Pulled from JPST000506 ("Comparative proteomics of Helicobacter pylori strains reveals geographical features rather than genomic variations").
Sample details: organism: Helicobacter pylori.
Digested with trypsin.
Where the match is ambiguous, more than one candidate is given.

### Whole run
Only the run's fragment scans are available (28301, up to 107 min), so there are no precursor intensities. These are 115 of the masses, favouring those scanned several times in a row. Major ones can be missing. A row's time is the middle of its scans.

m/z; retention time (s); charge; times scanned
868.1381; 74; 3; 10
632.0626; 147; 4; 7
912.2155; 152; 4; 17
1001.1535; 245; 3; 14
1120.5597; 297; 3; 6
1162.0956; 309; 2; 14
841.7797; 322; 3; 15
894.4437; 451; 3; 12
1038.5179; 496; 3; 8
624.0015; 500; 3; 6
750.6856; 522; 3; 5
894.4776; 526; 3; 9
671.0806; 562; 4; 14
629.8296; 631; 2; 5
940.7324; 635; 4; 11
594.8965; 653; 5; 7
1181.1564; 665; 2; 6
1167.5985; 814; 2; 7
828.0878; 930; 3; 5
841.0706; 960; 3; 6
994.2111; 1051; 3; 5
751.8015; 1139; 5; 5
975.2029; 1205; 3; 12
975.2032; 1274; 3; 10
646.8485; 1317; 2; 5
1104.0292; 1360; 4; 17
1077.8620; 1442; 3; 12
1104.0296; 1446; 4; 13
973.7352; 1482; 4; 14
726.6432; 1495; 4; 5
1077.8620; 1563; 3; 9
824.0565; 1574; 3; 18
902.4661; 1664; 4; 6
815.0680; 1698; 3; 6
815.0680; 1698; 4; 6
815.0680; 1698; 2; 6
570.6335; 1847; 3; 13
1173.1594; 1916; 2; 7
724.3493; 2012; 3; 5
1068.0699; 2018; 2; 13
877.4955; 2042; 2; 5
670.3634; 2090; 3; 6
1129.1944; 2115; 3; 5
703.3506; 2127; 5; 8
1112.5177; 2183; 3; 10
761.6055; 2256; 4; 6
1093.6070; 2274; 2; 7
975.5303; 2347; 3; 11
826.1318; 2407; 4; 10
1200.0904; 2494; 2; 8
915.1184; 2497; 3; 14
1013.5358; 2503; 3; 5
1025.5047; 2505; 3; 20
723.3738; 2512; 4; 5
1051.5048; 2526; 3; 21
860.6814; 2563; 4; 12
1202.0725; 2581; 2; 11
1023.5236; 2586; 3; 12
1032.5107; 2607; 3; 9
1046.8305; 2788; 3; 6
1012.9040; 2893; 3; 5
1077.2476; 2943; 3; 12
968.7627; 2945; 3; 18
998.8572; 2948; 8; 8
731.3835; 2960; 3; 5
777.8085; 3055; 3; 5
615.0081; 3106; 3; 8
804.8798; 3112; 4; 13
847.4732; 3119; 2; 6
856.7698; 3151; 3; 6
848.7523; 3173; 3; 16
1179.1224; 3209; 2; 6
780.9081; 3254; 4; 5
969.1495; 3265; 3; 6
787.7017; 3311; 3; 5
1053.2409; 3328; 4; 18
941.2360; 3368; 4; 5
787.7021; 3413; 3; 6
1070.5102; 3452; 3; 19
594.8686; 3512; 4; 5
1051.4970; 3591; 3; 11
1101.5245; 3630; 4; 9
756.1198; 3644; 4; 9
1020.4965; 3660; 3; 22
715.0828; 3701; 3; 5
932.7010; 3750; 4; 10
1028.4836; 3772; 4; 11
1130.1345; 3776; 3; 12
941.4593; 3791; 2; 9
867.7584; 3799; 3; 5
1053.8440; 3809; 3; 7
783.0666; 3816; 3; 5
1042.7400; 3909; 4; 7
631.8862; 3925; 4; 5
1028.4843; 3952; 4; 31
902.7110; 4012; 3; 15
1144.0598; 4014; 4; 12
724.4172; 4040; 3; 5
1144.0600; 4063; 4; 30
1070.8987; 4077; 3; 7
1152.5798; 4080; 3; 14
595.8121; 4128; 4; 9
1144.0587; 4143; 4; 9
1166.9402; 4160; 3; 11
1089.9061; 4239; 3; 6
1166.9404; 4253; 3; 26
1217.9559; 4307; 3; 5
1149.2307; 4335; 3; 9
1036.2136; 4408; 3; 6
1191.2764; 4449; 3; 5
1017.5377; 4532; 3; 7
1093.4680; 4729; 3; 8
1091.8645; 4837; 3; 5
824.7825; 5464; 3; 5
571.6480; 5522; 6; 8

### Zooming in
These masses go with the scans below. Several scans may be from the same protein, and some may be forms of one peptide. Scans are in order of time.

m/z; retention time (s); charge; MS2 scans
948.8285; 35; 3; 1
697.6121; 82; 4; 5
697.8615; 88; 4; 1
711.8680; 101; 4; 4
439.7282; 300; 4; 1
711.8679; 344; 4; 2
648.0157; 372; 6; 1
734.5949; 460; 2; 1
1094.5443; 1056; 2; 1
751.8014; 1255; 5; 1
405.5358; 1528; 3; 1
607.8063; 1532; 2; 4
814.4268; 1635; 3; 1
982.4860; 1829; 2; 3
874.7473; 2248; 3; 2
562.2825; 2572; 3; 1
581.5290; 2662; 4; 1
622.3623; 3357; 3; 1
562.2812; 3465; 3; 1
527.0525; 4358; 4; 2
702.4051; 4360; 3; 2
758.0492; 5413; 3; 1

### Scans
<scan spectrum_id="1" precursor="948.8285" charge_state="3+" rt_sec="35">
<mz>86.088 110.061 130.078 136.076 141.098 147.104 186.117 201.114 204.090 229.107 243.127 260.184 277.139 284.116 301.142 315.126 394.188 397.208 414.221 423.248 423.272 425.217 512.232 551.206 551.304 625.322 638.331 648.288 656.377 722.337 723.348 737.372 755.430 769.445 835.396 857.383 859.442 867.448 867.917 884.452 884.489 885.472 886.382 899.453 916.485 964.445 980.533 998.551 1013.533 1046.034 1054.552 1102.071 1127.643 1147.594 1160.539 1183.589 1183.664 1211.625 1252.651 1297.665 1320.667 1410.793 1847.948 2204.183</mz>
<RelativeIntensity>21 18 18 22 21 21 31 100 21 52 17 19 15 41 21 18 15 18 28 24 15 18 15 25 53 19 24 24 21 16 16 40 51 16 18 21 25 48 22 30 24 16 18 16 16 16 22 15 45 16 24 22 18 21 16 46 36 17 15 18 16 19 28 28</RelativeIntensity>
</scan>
Ranked matches:
  [Carbamidomethyl]-DILDKIELIGNENHGLYLADQYIK - less likely, 20%
  DILDK[Carbamidomethyl]IELIGNENHGLYLADQYIK - less likely, 10%
The peaks do not settle the modification site.
Protein: Ferritin (BB432_03025, A0A0J8H1R0), if the peptide is right
Ions assigned, taking the likeliest candidate: y6 = 737.372; y8 +YL = 1013.533; y15^2+ = 867.917; y16 +I = 1847.948; y19^2+ +IEL = 1102.071; b6 = 755.430; b7 +E = 884.489; b16^2+ = 916.485; b18^2+ +YL = 1054.552; b20^2+ +AD = 1147.594; b21^2+ +Q = 1211.625; b5-NH3 = 625.322; b7-NH3 = 867.448; b8-NH3 = 980.533; b18-NH3^2+ = 1046.034; imm Y = 136.076

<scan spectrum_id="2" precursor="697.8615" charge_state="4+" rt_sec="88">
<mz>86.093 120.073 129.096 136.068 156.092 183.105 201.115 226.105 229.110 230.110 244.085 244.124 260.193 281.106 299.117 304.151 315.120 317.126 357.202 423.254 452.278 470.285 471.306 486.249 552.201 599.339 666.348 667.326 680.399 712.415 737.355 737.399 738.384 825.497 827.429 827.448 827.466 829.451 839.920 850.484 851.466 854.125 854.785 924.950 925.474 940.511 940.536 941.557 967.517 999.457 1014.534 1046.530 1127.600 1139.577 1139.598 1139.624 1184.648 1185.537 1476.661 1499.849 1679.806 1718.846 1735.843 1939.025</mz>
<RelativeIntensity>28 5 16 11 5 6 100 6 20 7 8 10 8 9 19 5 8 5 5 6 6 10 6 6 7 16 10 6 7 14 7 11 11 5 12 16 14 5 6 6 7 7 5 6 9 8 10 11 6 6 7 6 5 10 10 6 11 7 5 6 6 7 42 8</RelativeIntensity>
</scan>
Ranked matches:
  DILDKIELIGNENHGLYLADQ[Deamidated]YIK - about even, 55%
  DILDKIELIGNEN[Deamidated]HGLYLADQYIK - less likely, 10%
  DILDKIELIGN[Deamidated]ENHGLYLADQYIK - less likely, 10%
The peaks do not settle the modification site.
Protein: Ferritin (BB432_03025, A0A0J8H1R0), if the peptide is right
Ions assigned, taking the likeliest candidate: y2 +IK = 260.193; y3 +Y = 423.254; y5 +DQ[Deamidated] = 667.326; y7 +LA = 851.466; y8 +Y = 1014.534; y9 +L = 1127.600; y14^2+ = 839.920; y15 +G = 1735.843; y16^2+ +I = 924.950; y22^3+ = 854.125; b7 = 827.448; b8 +L = 940.536; b6-H2O = 680.399

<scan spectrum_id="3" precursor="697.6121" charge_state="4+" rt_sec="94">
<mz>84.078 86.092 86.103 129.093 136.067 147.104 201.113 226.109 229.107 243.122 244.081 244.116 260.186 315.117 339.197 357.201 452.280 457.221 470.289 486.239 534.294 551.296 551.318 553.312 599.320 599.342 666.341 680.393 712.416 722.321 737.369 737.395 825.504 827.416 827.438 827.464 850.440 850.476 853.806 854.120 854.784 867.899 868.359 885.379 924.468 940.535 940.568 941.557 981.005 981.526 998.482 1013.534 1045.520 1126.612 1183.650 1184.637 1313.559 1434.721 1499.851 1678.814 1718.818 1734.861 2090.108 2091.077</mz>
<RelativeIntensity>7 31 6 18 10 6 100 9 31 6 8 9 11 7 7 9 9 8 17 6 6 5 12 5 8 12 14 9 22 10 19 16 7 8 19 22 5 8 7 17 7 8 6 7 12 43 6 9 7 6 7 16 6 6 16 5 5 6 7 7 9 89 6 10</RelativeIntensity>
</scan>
Ranked matches:
  DILDKIELIGNENHGLYLADQYIK - almost certain, 99%
Protein: Ferritin (BB432_03025, A0A0J8H1R0)
Ions assigned: y4 = 551.318; y5 +D = 666.341; y6 +A = 737.395; y7 +L = 850.476; y8 +Y = 1013.534; y9 +L = 1126.612; y10 +G = 1183.650; y12 +NH = 1434.721; y15 +GNE = 1734.861; y16^2+ +I = 924.468; y17^2+ +L = 981.005; y18^2+ +E = 1045.520; b4 = 457.221; b7 +KIE = 827.464; b8 +L = 940.535; y4-NH3 = 534.294; b6-H2O = 680.393

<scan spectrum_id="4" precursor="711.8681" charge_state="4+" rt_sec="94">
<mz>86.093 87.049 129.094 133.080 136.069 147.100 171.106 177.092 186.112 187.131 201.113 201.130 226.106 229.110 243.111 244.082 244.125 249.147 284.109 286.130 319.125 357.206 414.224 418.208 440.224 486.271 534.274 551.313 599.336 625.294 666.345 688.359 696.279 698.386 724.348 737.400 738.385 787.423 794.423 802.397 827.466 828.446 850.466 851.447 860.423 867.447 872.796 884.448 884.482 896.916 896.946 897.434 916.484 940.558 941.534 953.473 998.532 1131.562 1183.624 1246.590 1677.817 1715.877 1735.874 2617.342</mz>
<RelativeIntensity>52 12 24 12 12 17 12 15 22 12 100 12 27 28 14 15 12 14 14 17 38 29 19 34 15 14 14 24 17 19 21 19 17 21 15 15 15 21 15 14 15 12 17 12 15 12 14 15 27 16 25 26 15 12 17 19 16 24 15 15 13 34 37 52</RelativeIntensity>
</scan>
Ranked matches:
  [Carbamidomethyl]-DILDKIELIGNENHGLYLADQYIK - less likely, 30%
Protein: Ferritin (BB432_03025, A0A0J8H1R0), if the peptide is right
Ions assigned: y4 = 551.313; y5 +D = 666.345; y7 +LA = 850.466; y10 +GLY = 1183.624; y14 = 1677.817; b7 = 884.482; b16^2+ = 916.484; b7-NH3 = 867.447

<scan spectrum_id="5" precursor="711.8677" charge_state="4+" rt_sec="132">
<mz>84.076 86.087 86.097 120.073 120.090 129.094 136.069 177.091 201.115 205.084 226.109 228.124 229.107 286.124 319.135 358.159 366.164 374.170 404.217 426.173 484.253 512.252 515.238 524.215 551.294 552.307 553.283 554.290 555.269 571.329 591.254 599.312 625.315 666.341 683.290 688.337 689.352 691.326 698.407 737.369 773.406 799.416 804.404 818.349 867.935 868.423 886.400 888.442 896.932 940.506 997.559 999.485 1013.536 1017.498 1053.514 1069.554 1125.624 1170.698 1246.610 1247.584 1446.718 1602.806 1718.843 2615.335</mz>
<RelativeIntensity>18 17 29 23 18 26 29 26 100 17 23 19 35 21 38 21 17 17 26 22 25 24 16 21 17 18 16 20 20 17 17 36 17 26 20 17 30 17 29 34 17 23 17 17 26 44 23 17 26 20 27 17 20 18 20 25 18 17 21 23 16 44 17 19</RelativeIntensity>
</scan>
Ranked matches:
  [Carbamidomethyl]-DILDKIELIGNENHGLYLADQYIK - less likely, 20%
  DILDKIELIGNENH[Carbamidomethyl]GLYLADQYIK - less likely, 5%
  DILDKIE[Carbamidomethyl]LIGNENHGLYLADQYIK - less likely, 5%
The peaks do not settle the modification site.
Protein: Ferritin (BB432_03025, A0A0J8H1R0), if the peptide is right
Ions assigned, taking the likeliest candidate: y5 = 666.341; y6 +A = 737.369; y8 +YL = 1013.536; y15^2+ = 867.935; b8 = 997.559; b15 = 1718.843; b5-NH3 = 625.315; imm L/I = 86.097

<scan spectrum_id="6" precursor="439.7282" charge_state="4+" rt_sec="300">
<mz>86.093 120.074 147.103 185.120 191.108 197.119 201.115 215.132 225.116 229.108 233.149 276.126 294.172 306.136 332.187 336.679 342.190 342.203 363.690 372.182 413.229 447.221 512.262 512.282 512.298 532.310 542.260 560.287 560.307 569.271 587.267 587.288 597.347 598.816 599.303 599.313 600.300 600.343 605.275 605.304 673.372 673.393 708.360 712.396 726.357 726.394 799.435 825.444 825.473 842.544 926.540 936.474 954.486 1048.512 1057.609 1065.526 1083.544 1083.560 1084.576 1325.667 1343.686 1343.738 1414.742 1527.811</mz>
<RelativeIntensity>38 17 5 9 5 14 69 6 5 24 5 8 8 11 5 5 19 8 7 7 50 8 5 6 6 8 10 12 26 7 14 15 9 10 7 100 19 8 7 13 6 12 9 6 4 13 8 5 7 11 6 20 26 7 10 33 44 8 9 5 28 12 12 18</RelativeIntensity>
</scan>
Ranked matches:
  DILAFLEEVENHAKK - almost certain, 99%
Protein: DNA gyrase subunit B (gyrB, P55992)
Ions assigned: y5 = 597.347; y6 +E = 726.394; y7 +V = 825.444; y7^2+ = 413.229; y8 +E = 954.486; y9 +E = 1083.544; y10^2+ +L = 598.816; y11 +F = 1343.686; y12 +A = 1414.742; y13 +L = 1527.811; b3 +DIL = 342.203; b5 +AF = 560.307; b6 +L = 673.393; y8-H2O = 936.474; y9-H2O = 1065.526; y11-H2O = 1325.667; a5 = 532.310

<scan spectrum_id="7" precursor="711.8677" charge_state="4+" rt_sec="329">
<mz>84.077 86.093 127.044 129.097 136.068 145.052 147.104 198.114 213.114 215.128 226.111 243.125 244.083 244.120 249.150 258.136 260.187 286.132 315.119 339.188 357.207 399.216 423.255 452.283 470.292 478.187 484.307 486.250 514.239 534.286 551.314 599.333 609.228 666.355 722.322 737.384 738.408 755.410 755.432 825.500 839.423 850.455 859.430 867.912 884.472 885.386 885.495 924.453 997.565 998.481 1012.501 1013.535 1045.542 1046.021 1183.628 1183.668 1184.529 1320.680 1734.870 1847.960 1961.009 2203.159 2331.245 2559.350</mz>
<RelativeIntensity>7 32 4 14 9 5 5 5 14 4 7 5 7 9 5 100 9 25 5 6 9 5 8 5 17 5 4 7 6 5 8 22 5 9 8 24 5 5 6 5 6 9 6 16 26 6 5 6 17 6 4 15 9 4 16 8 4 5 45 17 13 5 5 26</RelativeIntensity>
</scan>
Ranked matches: no peptide assigned

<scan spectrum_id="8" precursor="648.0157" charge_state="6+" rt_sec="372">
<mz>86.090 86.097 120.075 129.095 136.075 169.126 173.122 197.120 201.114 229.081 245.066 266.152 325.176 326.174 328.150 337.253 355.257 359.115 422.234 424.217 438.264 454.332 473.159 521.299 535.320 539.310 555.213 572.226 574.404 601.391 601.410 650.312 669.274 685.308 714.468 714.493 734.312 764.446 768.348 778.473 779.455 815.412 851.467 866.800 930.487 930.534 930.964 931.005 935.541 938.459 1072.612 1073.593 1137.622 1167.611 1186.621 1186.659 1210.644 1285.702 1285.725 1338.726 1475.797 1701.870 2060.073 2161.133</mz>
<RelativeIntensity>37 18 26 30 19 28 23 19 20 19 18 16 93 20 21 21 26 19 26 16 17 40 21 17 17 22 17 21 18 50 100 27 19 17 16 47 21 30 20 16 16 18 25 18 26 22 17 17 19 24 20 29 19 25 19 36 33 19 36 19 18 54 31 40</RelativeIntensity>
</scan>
Ranked matches:
  KLIVFLNEN[Deamidated]NVPVQLTSISAPEHKFEGLTQIFQK - about even, 55%
  KLIVFLN[Deamidated]ENNVPVQLTSISAPEHKFEGLTQIFQK - less likely, 20%
  KLIVFLNENN[Deamidated]VPVQLTSISAPEHKFEGLTQIFQK - less likely, 10%
The peaks do not settle the modification site.
Protein: Ferritin (BB432_03025, A0A0J8H1R0)
Ions assigned, taking the likeliest candidate: y3 +FQK = 422.234; y4 +I = 535.320; y10 = 1210.644; y11 +K = 1338.726; y12 +H = 1475.797; y14 +PE = 1701.870; y14^2+ = 851.467; y16^2+ +SA = 930.487; y18 +SI = 2060.073; y19 +T = 2161.133; y20^2+ +L = 1137.622; y23^3+ +PVQ = 866.800; b4 = 454.332; b5 +F = 601.410; b6 +L = 714.493; b9 +NEN[Deamidated] = 1072.612; b10 +N = 1186.659; b11 +V = 1285.725; int. NEN[Deamidated]N = 473.159; imm L/I = 86.097

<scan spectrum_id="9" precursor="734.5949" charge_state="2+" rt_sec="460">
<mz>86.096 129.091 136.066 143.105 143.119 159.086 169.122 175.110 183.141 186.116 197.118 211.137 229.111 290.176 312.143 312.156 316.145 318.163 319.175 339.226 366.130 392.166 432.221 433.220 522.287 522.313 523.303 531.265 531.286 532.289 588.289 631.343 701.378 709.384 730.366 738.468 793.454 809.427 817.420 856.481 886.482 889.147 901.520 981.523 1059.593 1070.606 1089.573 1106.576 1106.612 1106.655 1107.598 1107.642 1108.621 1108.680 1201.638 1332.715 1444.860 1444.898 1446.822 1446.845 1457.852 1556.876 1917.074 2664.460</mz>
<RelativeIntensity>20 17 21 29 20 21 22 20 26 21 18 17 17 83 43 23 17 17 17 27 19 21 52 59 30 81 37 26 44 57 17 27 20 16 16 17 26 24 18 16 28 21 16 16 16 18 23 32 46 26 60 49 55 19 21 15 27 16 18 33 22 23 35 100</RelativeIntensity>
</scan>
Ranked matches: unassigned

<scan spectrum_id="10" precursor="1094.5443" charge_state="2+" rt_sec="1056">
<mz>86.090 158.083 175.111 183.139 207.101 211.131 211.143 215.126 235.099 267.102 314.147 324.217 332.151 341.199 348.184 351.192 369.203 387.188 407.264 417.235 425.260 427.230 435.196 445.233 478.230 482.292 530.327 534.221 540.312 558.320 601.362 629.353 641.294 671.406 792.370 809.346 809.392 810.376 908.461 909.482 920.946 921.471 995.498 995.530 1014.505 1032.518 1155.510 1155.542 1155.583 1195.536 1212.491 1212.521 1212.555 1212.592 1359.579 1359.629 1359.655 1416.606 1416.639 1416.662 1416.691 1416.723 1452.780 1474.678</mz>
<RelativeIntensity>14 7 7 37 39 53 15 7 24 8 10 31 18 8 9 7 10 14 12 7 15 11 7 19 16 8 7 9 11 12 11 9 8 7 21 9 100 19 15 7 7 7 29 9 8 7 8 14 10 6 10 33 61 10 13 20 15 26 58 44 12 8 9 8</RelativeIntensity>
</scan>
Ranked matches:
  SFIPLITGFGC[Carbamidomethyl]SVPAYMATR - almost certain, 99%
Protein: Fe(2+) transporter FeoB (feoB, O25396)
Ions assigned: y7 = 809.392; y8 +V = 908.461; y9 +S = 995.498; y10 +C[Carbamidomethyl] = 1155.542; y11 +G = 1212.555; y12 +F = 1359.629; y13 +G = 1416.639; y17^2+ = 920.946; b5 = 558.320; b6 +I = 671.406; y7-NH3 = 792.370; y11-NH3 = 1195.536; b4-H2O = 427.230; b5-H2O = 540.312

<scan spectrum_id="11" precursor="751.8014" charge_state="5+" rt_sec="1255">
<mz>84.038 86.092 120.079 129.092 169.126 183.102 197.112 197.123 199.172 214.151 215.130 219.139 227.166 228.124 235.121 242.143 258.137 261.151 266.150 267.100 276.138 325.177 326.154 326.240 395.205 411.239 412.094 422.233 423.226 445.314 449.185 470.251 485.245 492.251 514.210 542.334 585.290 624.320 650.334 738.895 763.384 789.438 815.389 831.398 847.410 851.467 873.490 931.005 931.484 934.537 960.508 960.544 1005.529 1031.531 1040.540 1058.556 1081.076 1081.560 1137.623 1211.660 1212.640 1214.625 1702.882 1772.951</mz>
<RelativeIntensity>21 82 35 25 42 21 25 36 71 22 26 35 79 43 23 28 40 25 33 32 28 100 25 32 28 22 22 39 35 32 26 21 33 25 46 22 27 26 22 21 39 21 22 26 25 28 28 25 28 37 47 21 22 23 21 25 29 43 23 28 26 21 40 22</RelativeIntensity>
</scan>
Ranked matches:
  LIVFLNEN[Deamidated]NVPVQLTSISAPEHKFEGLTQIFQK - less likely, 25%
  LIVFLNENN[Deamidated]VPVQLTSISAPEHKFEGLTQIFQK - less likely, 25%
  LIVFLN[Deamidated]ENNVPVQLTSISAPEHKFEGLTQIFQK - less likely, 20%
  LIVFLNENNVPVQLTSISAPEHKFEGLTQIFQK picked at isotope +1 - less likely, 5%
Protein: Ferritin (BB432_03025, A0A0J8H1R0), if the peptide is right
Ions assigned, taking the likeliest candidate: y3 +FQK = 422.233; y8 = 934.537; y14^2+ = 851.467; y15 +A = 1772.951; y19^2+ = 1081.076; y20^2+ +L = 1137.623; y32^3+ = 1214.625; b3 +LIV = 326.240; b9 = 1058.556; b28^3+ = 1031.531; b9-H2O = 1040.540; imm F = 120.079

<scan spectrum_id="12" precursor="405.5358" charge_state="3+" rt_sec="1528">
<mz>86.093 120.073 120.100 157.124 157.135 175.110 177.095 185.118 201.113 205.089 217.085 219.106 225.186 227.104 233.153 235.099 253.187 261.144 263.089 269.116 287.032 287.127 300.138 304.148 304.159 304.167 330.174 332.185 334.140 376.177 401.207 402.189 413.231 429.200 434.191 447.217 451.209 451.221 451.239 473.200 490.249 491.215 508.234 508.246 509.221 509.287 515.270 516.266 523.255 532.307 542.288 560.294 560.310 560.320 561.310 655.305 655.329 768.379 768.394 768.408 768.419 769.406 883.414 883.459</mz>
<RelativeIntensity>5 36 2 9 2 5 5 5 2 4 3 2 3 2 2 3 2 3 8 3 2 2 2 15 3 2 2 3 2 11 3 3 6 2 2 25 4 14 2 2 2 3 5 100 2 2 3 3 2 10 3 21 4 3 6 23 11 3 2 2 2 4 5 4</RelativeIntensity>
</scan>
Ranked matches:
  ALFDLFGFER - almost certain, 99%
Protein: a variant or close relative of Threonine synthase (thrC, O24924)
Ions assigned: y2 +ER = 304.159; y3 +F = 451.221; y4 +G = 508.246; y5 +F = 655.329; y6 +L = 768.408; y7 +D = 883.414; b4 = 447.217; b5 +L = 560.310; y2-NH3 = 287.127; y3-NH3 = 434.191; y4-H2O = 490.249; y4-NH3 = 491.215; b5-H2O = 542.288; a2 = 157.135; a5 = 532.307; imm L/I = 86.093

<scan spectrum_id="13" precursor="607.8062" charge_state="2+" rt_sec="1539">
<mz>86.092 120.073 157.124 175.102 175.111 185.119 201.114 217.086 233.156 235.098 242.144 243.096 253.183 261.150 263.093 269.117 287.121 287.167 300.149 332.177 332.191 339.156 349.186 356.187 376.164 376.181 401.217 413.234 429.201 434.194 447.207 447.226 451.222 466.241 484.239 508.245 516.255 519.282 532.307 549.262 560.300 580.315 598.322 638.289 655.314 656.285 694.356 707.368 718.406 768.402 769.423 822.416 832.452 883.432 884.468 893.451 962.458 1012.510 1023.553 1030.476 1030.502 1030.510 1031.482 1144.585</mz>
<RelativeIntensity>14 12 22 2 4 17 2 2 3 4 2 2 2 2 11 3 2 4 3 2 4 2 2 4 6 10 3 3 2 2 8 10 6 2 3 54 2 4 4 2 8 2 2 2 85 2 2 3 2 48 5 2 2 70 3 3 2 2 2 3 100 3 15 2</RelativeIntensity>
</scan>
The same neutral mass as scan 12, in a different charge state and at about the same time. The peaks in common include scan 12's b4, b5, y3, y4, y5, y6 and y7.
Ranked matches:
  ALFDLFGFER - almost certain, 99%
Protein: a variant or close relative of Threonine synthase (thrC, O24924)
Ions assigned: y3 +FER = 451.222; y4 +G = 508.245; y5 +F = 655.314; y6 +L = 768.402; y7 +D = 883.432; y8 +F = 1030.502; b3 +ALF = 332.191; b4 +D = 447.226; b5 +L = 560.300; b6 +F = 707.368; y3-NH3 = 434.194; y5-NH3 = 638.289; y6-NH3^2+ = 376.181; b4-H2O = 429.201; b8-H2O = 893.451; a5 = 532.307

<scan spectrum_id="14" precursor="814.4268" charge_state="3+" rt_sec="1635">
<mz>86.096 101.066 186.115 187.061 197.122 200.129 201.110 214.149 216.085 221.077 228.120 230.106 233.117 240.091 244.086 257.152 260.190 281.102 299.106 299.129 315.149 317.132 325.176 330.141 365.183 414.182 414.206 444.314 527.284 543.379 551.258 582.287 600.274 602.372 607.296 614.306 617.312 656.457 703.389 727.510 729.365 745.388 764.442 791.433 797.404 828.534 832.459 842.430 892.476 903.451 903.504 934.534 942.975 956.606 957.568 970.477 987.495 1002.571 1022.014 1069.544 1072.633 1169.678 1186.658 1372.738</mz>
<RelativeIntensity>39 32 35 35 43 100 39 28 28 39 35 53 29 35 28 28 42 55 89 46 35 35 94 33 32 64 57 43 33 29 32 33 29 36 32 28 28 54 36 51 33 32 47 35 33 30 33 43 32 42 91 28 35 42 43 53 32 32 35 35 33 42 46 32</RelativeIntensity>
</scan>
Ranked matches:
  [Carbamidomethyl]-GLGEISVEQVDADDTQALVALIK - about even, 40%
  GLGE[Carbamidomethyl]ISVEQVDADDTQALVALIK - less likely, 15%
The peaks do not settle the modification site.
Protein: Saccharopine dehydrogenase family protein (HGK51_07295, A0ABD7CEK2), if the peptide is right
Ions assigned, taking the likeliest candidate: y4 = 444.314; y5 +V = 543.379; y6 +L = 656.457; y7 +A = 727.510; y9 +TQ = 956.606; y11 +DD = 1186.658; y13 +DA = 1372.738; b4 = 414.206; b5 +I = 527.284; b6 +S = 614.306; b8 +VE = 842.430; b9 +Q = 970.477; b10 +V = 1069.544; y4-NH3^2+ = 214.149; y15-H2O^2+ = 791.433; imm L/I = 86.096

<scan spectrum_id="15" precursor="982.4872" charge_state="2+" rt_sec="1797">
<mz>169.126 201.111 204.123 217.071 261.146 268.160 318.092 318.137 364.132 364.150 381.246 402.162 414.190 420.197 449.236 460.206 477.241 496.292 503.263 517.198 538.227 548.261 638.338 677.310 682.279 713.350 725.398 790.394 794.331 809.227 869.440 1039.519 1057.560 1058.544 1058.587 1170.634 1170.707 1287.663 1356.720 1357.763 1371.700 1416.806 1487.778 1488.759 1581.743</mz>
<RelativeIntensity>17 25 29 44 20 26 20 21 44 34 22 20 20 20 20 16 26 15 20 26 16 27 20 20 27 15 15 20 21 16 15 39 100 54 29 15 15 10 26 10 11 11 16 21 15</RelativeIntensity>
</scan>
Ranked matches:
  SEFLMADIPGIIEGASEGK - highly likely, 90%
Protein: GTPase Obg (obg, Q9ZMD3)
Ions assigned: y6 = 548.261; y7 +E = 677.310; y8 +I = 790.394; y11 +PGI = 1057.560; y12 +I = 1170.634; y14 +AD = 1356.720; b3 +SEF = 364.150; b4 +L = 477.241; b7 +MAD = 794.331; b12 = 1287.663; a4 = 449.236

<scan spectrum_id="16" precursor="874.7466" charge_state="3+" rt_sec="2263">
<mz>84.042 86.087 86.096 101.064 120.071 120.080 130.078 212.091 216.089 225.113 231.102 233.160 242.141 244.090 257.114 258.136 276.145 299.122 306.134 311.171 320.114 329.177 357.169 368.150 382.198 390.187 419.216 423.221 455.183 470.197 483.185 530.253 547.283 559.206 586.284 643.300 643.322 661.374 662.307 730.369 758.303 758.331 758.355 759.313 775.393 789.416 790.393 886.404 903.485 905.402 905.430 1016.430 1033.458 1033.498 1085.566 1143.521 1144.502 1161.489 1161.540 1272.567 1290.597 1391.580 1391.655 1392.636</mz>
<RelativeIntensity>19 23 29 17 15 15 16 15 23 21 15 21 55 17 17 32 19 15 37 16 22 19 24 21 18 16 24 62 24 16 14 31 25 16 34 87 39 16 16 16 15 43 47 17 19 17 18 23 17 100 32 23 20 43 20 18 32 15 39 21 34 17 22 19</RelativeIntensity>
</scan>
Ranked matches:
  LQSAFLENLSQTEQQFDGYFEK - highly likely, 90%
Protein: Uncharacterized protein (HPATCC43504_00185, A0AAD1D9Q2)
Ions assigned: y3 +FEK = 423.221; y4 +Y = 586.284; y5 +G = 643.300; y6 +D = 758.331; y7 +F = 905.402; y8 +Q = 1033.458; y11 +TEQ = 1391.580; b3 +LQS = 329.177; b5 +AF = 547.283; b7 +LE = 789.416; y8-NH3 = 1016.430; y9-H2O = 1143.521; y9-NH3 = 1144.502; y10-H2O = 1272.567; b3-H2O = 311.171; b5-NH3 = 530.253; b10-H2O = 1085.566; int. FDGY = 483.185; imm L/I = 86.096; imm F = 120.080

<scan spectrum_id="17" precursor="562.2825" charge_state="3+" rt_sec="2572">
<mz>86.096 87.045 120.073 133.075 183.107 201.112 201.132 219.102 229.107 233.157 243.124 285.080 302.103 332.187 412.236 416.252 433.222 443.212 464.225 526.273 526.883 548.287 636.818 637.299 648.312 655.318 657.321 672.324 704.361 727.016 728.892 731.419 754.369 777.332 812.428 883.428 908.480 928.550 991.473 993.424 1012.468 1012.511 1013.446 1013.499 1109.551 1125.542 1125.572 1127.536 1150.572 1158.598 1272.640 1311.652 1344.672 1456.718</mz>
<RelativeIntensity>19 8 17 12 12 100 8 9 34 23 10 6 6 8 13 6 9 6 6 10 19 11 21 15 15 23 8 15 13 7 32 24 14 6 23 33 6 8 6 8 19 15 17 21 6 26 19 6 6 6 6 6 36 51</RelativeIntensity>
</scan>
Compared with scan 6, the neutral mass is about 71.06 Da lighter. Shifted by that mass: scan 6's y7 to 754.369 (y6 here), y8 to 883.428 (y7 here), y9 to 1012.468 (y8 here), y11 to 1272.640 (y10 here).
Ranked matches:
  DILAFLEEVENH[Carbamidomethyl]AK - more likely than not, 65%
  DILAFLEEVENHAK[Carbamidomethyl] - less likely, 10%
The peaks do not settle the modification site.
Protein: DNA gyrase subunit B (gyrB, P55992), if the peptide is right
Ions assigned, taking the likeliest candidate: y3 +H[Carbamidomethyl]AK = 412.236; y4 +N = 526.273; y5 +E = 655.318; y6 +V = 754.369; y7 +E = 883.428; y8 +E = 1012.468; y9 +L = 1125.542; y10 +F = 1272.640; y10^2+ = 636.818; y11^2+ +A = 672.324; y12 +L = 1456.718; y5-H2O = 637.299; imm L/I = 86.096

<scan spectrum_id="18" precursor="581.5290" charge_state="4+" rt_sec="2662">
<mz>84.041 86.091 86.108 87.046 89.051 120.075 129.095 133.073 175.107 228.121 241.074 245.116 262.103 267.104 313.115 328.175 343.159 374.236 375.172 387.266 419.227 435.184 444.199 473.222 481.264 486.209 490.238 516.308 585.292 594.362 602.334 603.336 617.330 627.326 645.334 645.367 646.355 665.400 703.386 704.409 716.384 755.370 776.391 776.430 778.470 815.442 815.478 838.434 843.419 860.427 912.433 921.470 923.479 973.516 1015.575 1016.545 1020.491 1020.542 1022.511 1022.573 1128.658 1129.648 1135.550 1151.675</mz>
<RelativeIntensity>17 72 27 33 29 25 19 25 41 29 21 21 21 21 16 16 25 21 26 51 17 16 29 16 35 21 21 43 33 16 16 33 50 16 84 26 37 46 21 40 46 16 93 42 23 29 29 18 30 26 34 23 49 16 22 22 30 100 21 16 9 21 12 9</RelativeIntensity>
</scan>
Ranked matches:
  AGVFNIEELNTDPFMEELVR - highly likely, 90%
Protein: Saccharopine dehydrogenase family protein (HGK51_07295, A0ABD7CEK2)
Ions assigned: y3 +LVR = 387.266; y4 +E = 516.308; y5 +E = 645.367; y6 +M = 776.391; y7 +F = 923.479; y8 +P = 1020.542; y9 +D = 1135.550; b6 = 602.334; b8 +EE = 860.427; b9 +L = 973.516; b6-NH3 = 585.292

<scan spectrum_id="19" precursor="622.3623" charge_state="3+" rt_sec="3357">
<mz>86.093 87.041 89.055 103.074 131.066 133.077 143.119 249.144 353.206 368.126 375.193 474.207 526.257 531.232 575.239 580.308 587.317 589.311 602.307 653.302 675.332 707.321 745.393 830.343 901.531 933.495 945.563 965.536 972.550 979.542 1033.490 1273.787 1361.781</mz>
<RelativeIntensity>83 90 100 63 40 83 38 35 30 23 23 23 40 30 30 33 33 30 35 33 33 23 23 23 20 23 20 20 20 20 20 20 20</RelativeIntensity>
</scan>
Ranked matches: unidentified

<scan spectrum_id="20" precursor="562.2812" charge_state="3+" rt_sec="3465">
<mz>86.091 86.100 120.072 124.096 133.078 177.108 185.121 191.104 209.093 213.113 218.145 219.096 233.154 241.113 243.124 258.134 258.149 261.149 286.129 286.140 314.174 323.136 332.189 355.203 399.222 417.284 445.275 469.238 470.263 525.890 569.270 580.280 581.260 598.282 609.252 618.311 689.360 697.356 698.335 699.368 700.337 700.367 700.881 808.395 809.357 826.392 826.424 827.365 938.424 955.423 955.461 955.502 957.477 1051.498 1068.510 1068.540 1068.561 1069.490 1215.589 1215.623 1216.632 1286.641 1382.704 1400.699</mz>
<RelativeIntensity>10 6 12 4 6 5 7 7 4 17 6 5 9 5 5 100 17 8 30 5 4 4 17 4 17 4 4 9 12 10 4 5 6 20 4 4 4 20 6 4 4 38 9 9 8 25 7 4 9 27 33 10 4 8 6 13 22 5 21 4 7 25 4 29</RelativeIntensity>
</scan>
Ranked matches:
  [Carbamidomethyl]-DILAFLEEVENHAK - more likely than not, 70%
Protein: DNA gyrase subunit B (gyrB, P55992), if the peptide is right
Ions assigned: y3 +HAK = 355.203; y5 +EN = 598.282; y6 +V = 697.356; y7 +E = 826.392; y8 +E = 955.461; y9 +L = 1068.540; y10 +F = 1215.589; y11 +A = 1286.641; y12^2+ +L = 700.367; b2 +[Carbamidomethyl]-DI = 286.140; b3 +L = 399.222; b4 +A = 470.263; b10 = 1216.632; y5-H2O = 580.280; y5-NH3 = 581.260; y7-H2O = 808.395; y8-NH3 = 938.424; y9-NH3 = 1051.498; y12-NH3 = 1382.704; a2 = 258.149

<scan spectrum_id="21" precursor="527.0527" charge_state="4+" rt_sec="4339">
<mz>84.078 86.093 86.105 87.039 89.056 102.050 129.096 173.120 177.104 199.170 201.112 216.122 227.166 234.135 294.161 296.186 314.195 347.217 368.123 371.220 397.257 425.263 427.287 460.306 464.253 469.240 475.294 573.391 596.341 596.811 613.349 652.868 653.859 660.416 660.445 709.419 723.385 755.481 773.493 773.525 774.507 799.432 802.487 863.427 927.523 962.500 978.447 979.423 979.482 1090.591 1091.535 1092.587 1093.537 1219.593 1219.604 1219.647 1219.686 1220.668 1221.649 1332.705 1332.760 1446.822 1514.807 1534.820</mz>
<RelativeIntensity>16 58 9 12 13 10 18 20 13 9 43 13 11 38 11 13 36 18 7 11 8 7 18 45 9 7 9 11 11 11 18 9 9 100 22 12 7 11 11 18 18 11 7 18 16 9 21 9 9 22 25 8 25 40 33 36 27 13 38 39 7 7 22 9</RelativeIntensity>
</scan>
Ranked matches:
  KLDLTRAEYEILSLLISK - highly likely, 90%
Protein: Transcriptional regulatory protein ArsR (arsR, O24973)
Ions assigned: y4 = 460.306; y5 +L = 573.391; y6 +S = 660.416; y7 +L = 773.525; b8 = 927.523; b9 +Y = 1090.591; b10 +E = 1219.647; b11 +I = 1332.705; b12^2+ +L = 723.385; b6-H2O = 709.419; b13-H2O = 1514.807; int. ILSL = 427.287; imm L/I = 86.093

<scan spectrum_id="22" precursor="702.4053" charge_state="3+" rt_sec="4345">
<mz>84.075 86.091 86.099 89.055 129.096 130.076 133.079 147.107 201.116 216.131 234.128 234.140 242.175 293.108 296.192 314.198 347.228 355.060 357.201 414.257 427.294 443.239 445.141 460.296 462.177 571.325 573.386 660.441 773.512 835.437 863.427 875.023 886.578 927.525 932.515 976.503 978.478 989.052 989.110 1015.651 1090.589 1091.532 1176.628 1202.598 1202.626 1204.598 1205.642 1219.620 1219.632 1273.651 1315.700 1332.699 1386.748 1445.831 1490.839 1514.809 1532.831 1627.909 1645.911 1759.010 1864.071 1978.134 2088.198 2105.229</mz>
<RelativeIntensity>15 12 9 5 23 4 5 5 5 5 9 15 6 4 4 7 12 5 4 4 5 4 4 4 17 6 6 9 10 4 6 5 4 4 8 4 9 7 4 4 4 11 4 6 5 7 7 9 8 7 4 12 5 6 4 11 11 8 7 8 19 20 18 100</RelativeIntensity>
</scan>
Same neutral mass as scan 21, in a different charge state and at about the same time. Recurring here: scan 21's b8, b9, b10, b11, y5 and y7.
Ranked matches:
  KLDLTRAEYEILSLLISK - almost certain, 99%
Protein: Transcriptional regulatory protein ArsR (arsR, O24973)
Ions assigned: y3 +ISK = 347.228; y5 +LL = 573.386; y6 +S = 660.441; y7 +L = 773.512; y9 +EI = 1015.651; y15^2+ = 875.023; y16 +D = 1864.071; y16^2+ = 932.515; y17^2+ +L = 989.052; b8 = 927.525; b9 +Y = 1090.589; b10 +E = 1219.632; b11 +I = 1332.699; b13 +LS = 1532.831; b14 +L = 1645.911; b15 +L = 1759.010; y2-H2O = 216.131; b10-NH3 = 1202.598; b11-NH3 = 1315.700; b13-H2O = 1514.809; b14-H2O = 1627.909; p = 2105.229; int. ILSL = 427.294; imm L/I = 86.099

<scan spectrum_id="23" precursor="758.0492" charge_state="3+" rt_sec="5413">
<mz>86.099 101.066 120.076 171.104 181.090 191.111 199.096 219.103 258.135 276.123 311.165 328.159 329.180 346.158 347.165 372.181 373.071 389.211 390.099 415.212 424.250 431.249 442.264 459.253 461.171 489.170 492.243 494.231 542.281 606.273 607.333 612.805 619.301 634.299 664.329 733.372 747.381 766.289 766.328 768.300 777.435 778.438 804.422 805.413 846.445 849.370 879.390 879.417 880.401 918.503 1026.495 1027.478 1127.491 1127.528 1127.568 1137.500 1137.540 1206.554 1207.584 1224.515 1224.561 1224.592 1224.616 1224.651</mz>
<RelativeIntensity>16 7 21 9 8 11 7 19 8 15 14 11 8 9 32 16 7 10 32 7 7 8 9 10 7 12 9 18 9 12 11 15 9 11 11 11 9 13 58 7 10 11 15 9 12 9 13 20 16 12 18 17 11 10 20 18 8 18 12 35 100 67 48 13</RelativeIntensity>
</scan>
Ranked matches:
  AFQFLGLSALPTFIC[Carbamidomethyl]NDVMK - highly likely, 90%
Protein: a variant or close relative of NAD(P)H-dependent oxidoreductase (F7218_07480, A0A5M8VN75)
Ions assigned: y4 = 492.243; y6 +C[Carbamidomethyl]N = 766.328; y7 +I = 879.417; y8 +F = 1026.495; y9 +T = 1127.528; y10 +P = 1224.561; y10^2+ = 612.805; b3 +AFQ = 347.165; b4 +F = 494.231; b5 +L = 607.333; b7 +GL = 777.435; y10-H2O = 1206.554; b8-H2O = 846.445; imm L/I = 86.099

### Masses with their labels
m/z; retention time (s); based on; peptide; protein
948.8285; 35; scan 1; [Carbamidomethyl]-DILDKIELIGNENHGLYLADQYIK (only a guess); Ferritin (A0A0J8H1R0), if the peptide is right
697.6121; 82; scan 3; DILDKIELIGNENHGLYLADQYIK; Ferritin (A0A0J8H1R0)
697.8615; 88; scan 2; DILDKIELIGNENHGLYLADQ[Deamidated]YIK (uncertain); Ferritin (A0A0J8H1R0), if the peptide is right
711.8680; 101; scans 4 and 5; [Carbamidomethyl]-DILDKIELIGNENHGLYLADQYIK (only a guess); Ferritin (A0A0J8H1R0), if the peptide is right
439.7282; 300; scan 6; DILAFLEEVENHAKK; gyrB
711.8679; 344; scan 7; unassigned; -
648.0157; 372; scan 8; KLIVFLNEN[Deamidated]NVPVQLTSISAPEHKFEGLTQIFQK (site uncertain); Ferritin (A0A0J8H1R0)
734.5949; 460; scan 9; unassigned; -
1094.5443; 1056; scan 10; SFIPLITGFGC[Carbamidomethyl]SVPAYMATR; feoB
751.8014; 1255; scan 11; LIVFLNEN[Deamidated]NVPVQLTSISAPEHKFEGLTQIFQK (only a guess); Ferritin (A0A0J8H1R0), if the peptide is right
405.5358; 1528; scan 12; ALFDLFGFER; a variant or close relative of thrC
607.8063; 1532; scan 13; ALFDLFGFER; a variant or close relative of thrC
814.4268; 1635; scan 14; [Carbamidomethyl]-GLGEISVEQVDADDTQALVALIK (only a guess); Saccharopine dehydrogenase family protein (A0ABD7CEK2), if the peptide is right
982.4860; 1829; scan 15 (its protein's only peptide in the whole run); SEFLMADIPGIIEGASEGK; obg (rests on one peptide)
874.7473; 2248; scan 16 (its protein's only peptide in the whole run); LQSAFLENLSQTEQQFDGYFEK; Uncharacterized protein (A0AAD1D9Q2) (rests on one peptide)
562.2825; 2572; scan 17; DILAFLEEVENH[Carbamidomethyl]AK (uncertain); gyrB, if the peptide is right
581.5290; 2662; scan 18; AGVFNIEELNTDPFMEELVR; Saccharopine dehydrogenase family protein (A0ABD7CEK2)
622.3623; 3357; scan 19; unassigned; -
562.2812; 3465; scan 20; [Carbamidomethyl]-DILAFLEEVENHAK (uncertain); gyrB, if the peptide is right
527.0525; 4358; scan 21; KLDLTRAEYEILSLLISK; arsR
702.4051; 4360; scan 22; KLDLTRAEYEILSLLISK; arsR
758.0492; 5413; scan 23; AFQFLGLSALPTFIC[Carbamidomethyl]NDVMK; a variant or close relative of NAD(P)H-dependent oxidoreductase (A0A5M8VN75)

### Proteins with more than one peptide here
- Scans 3 and 8: 2 peptides of Ferritin (BB432_03025, A0A0J8H1R0). These scans cover residues 56-89 and 136-159 of its 167 residues. Scans 1, 2, 4, 5 and 11 may belong here too.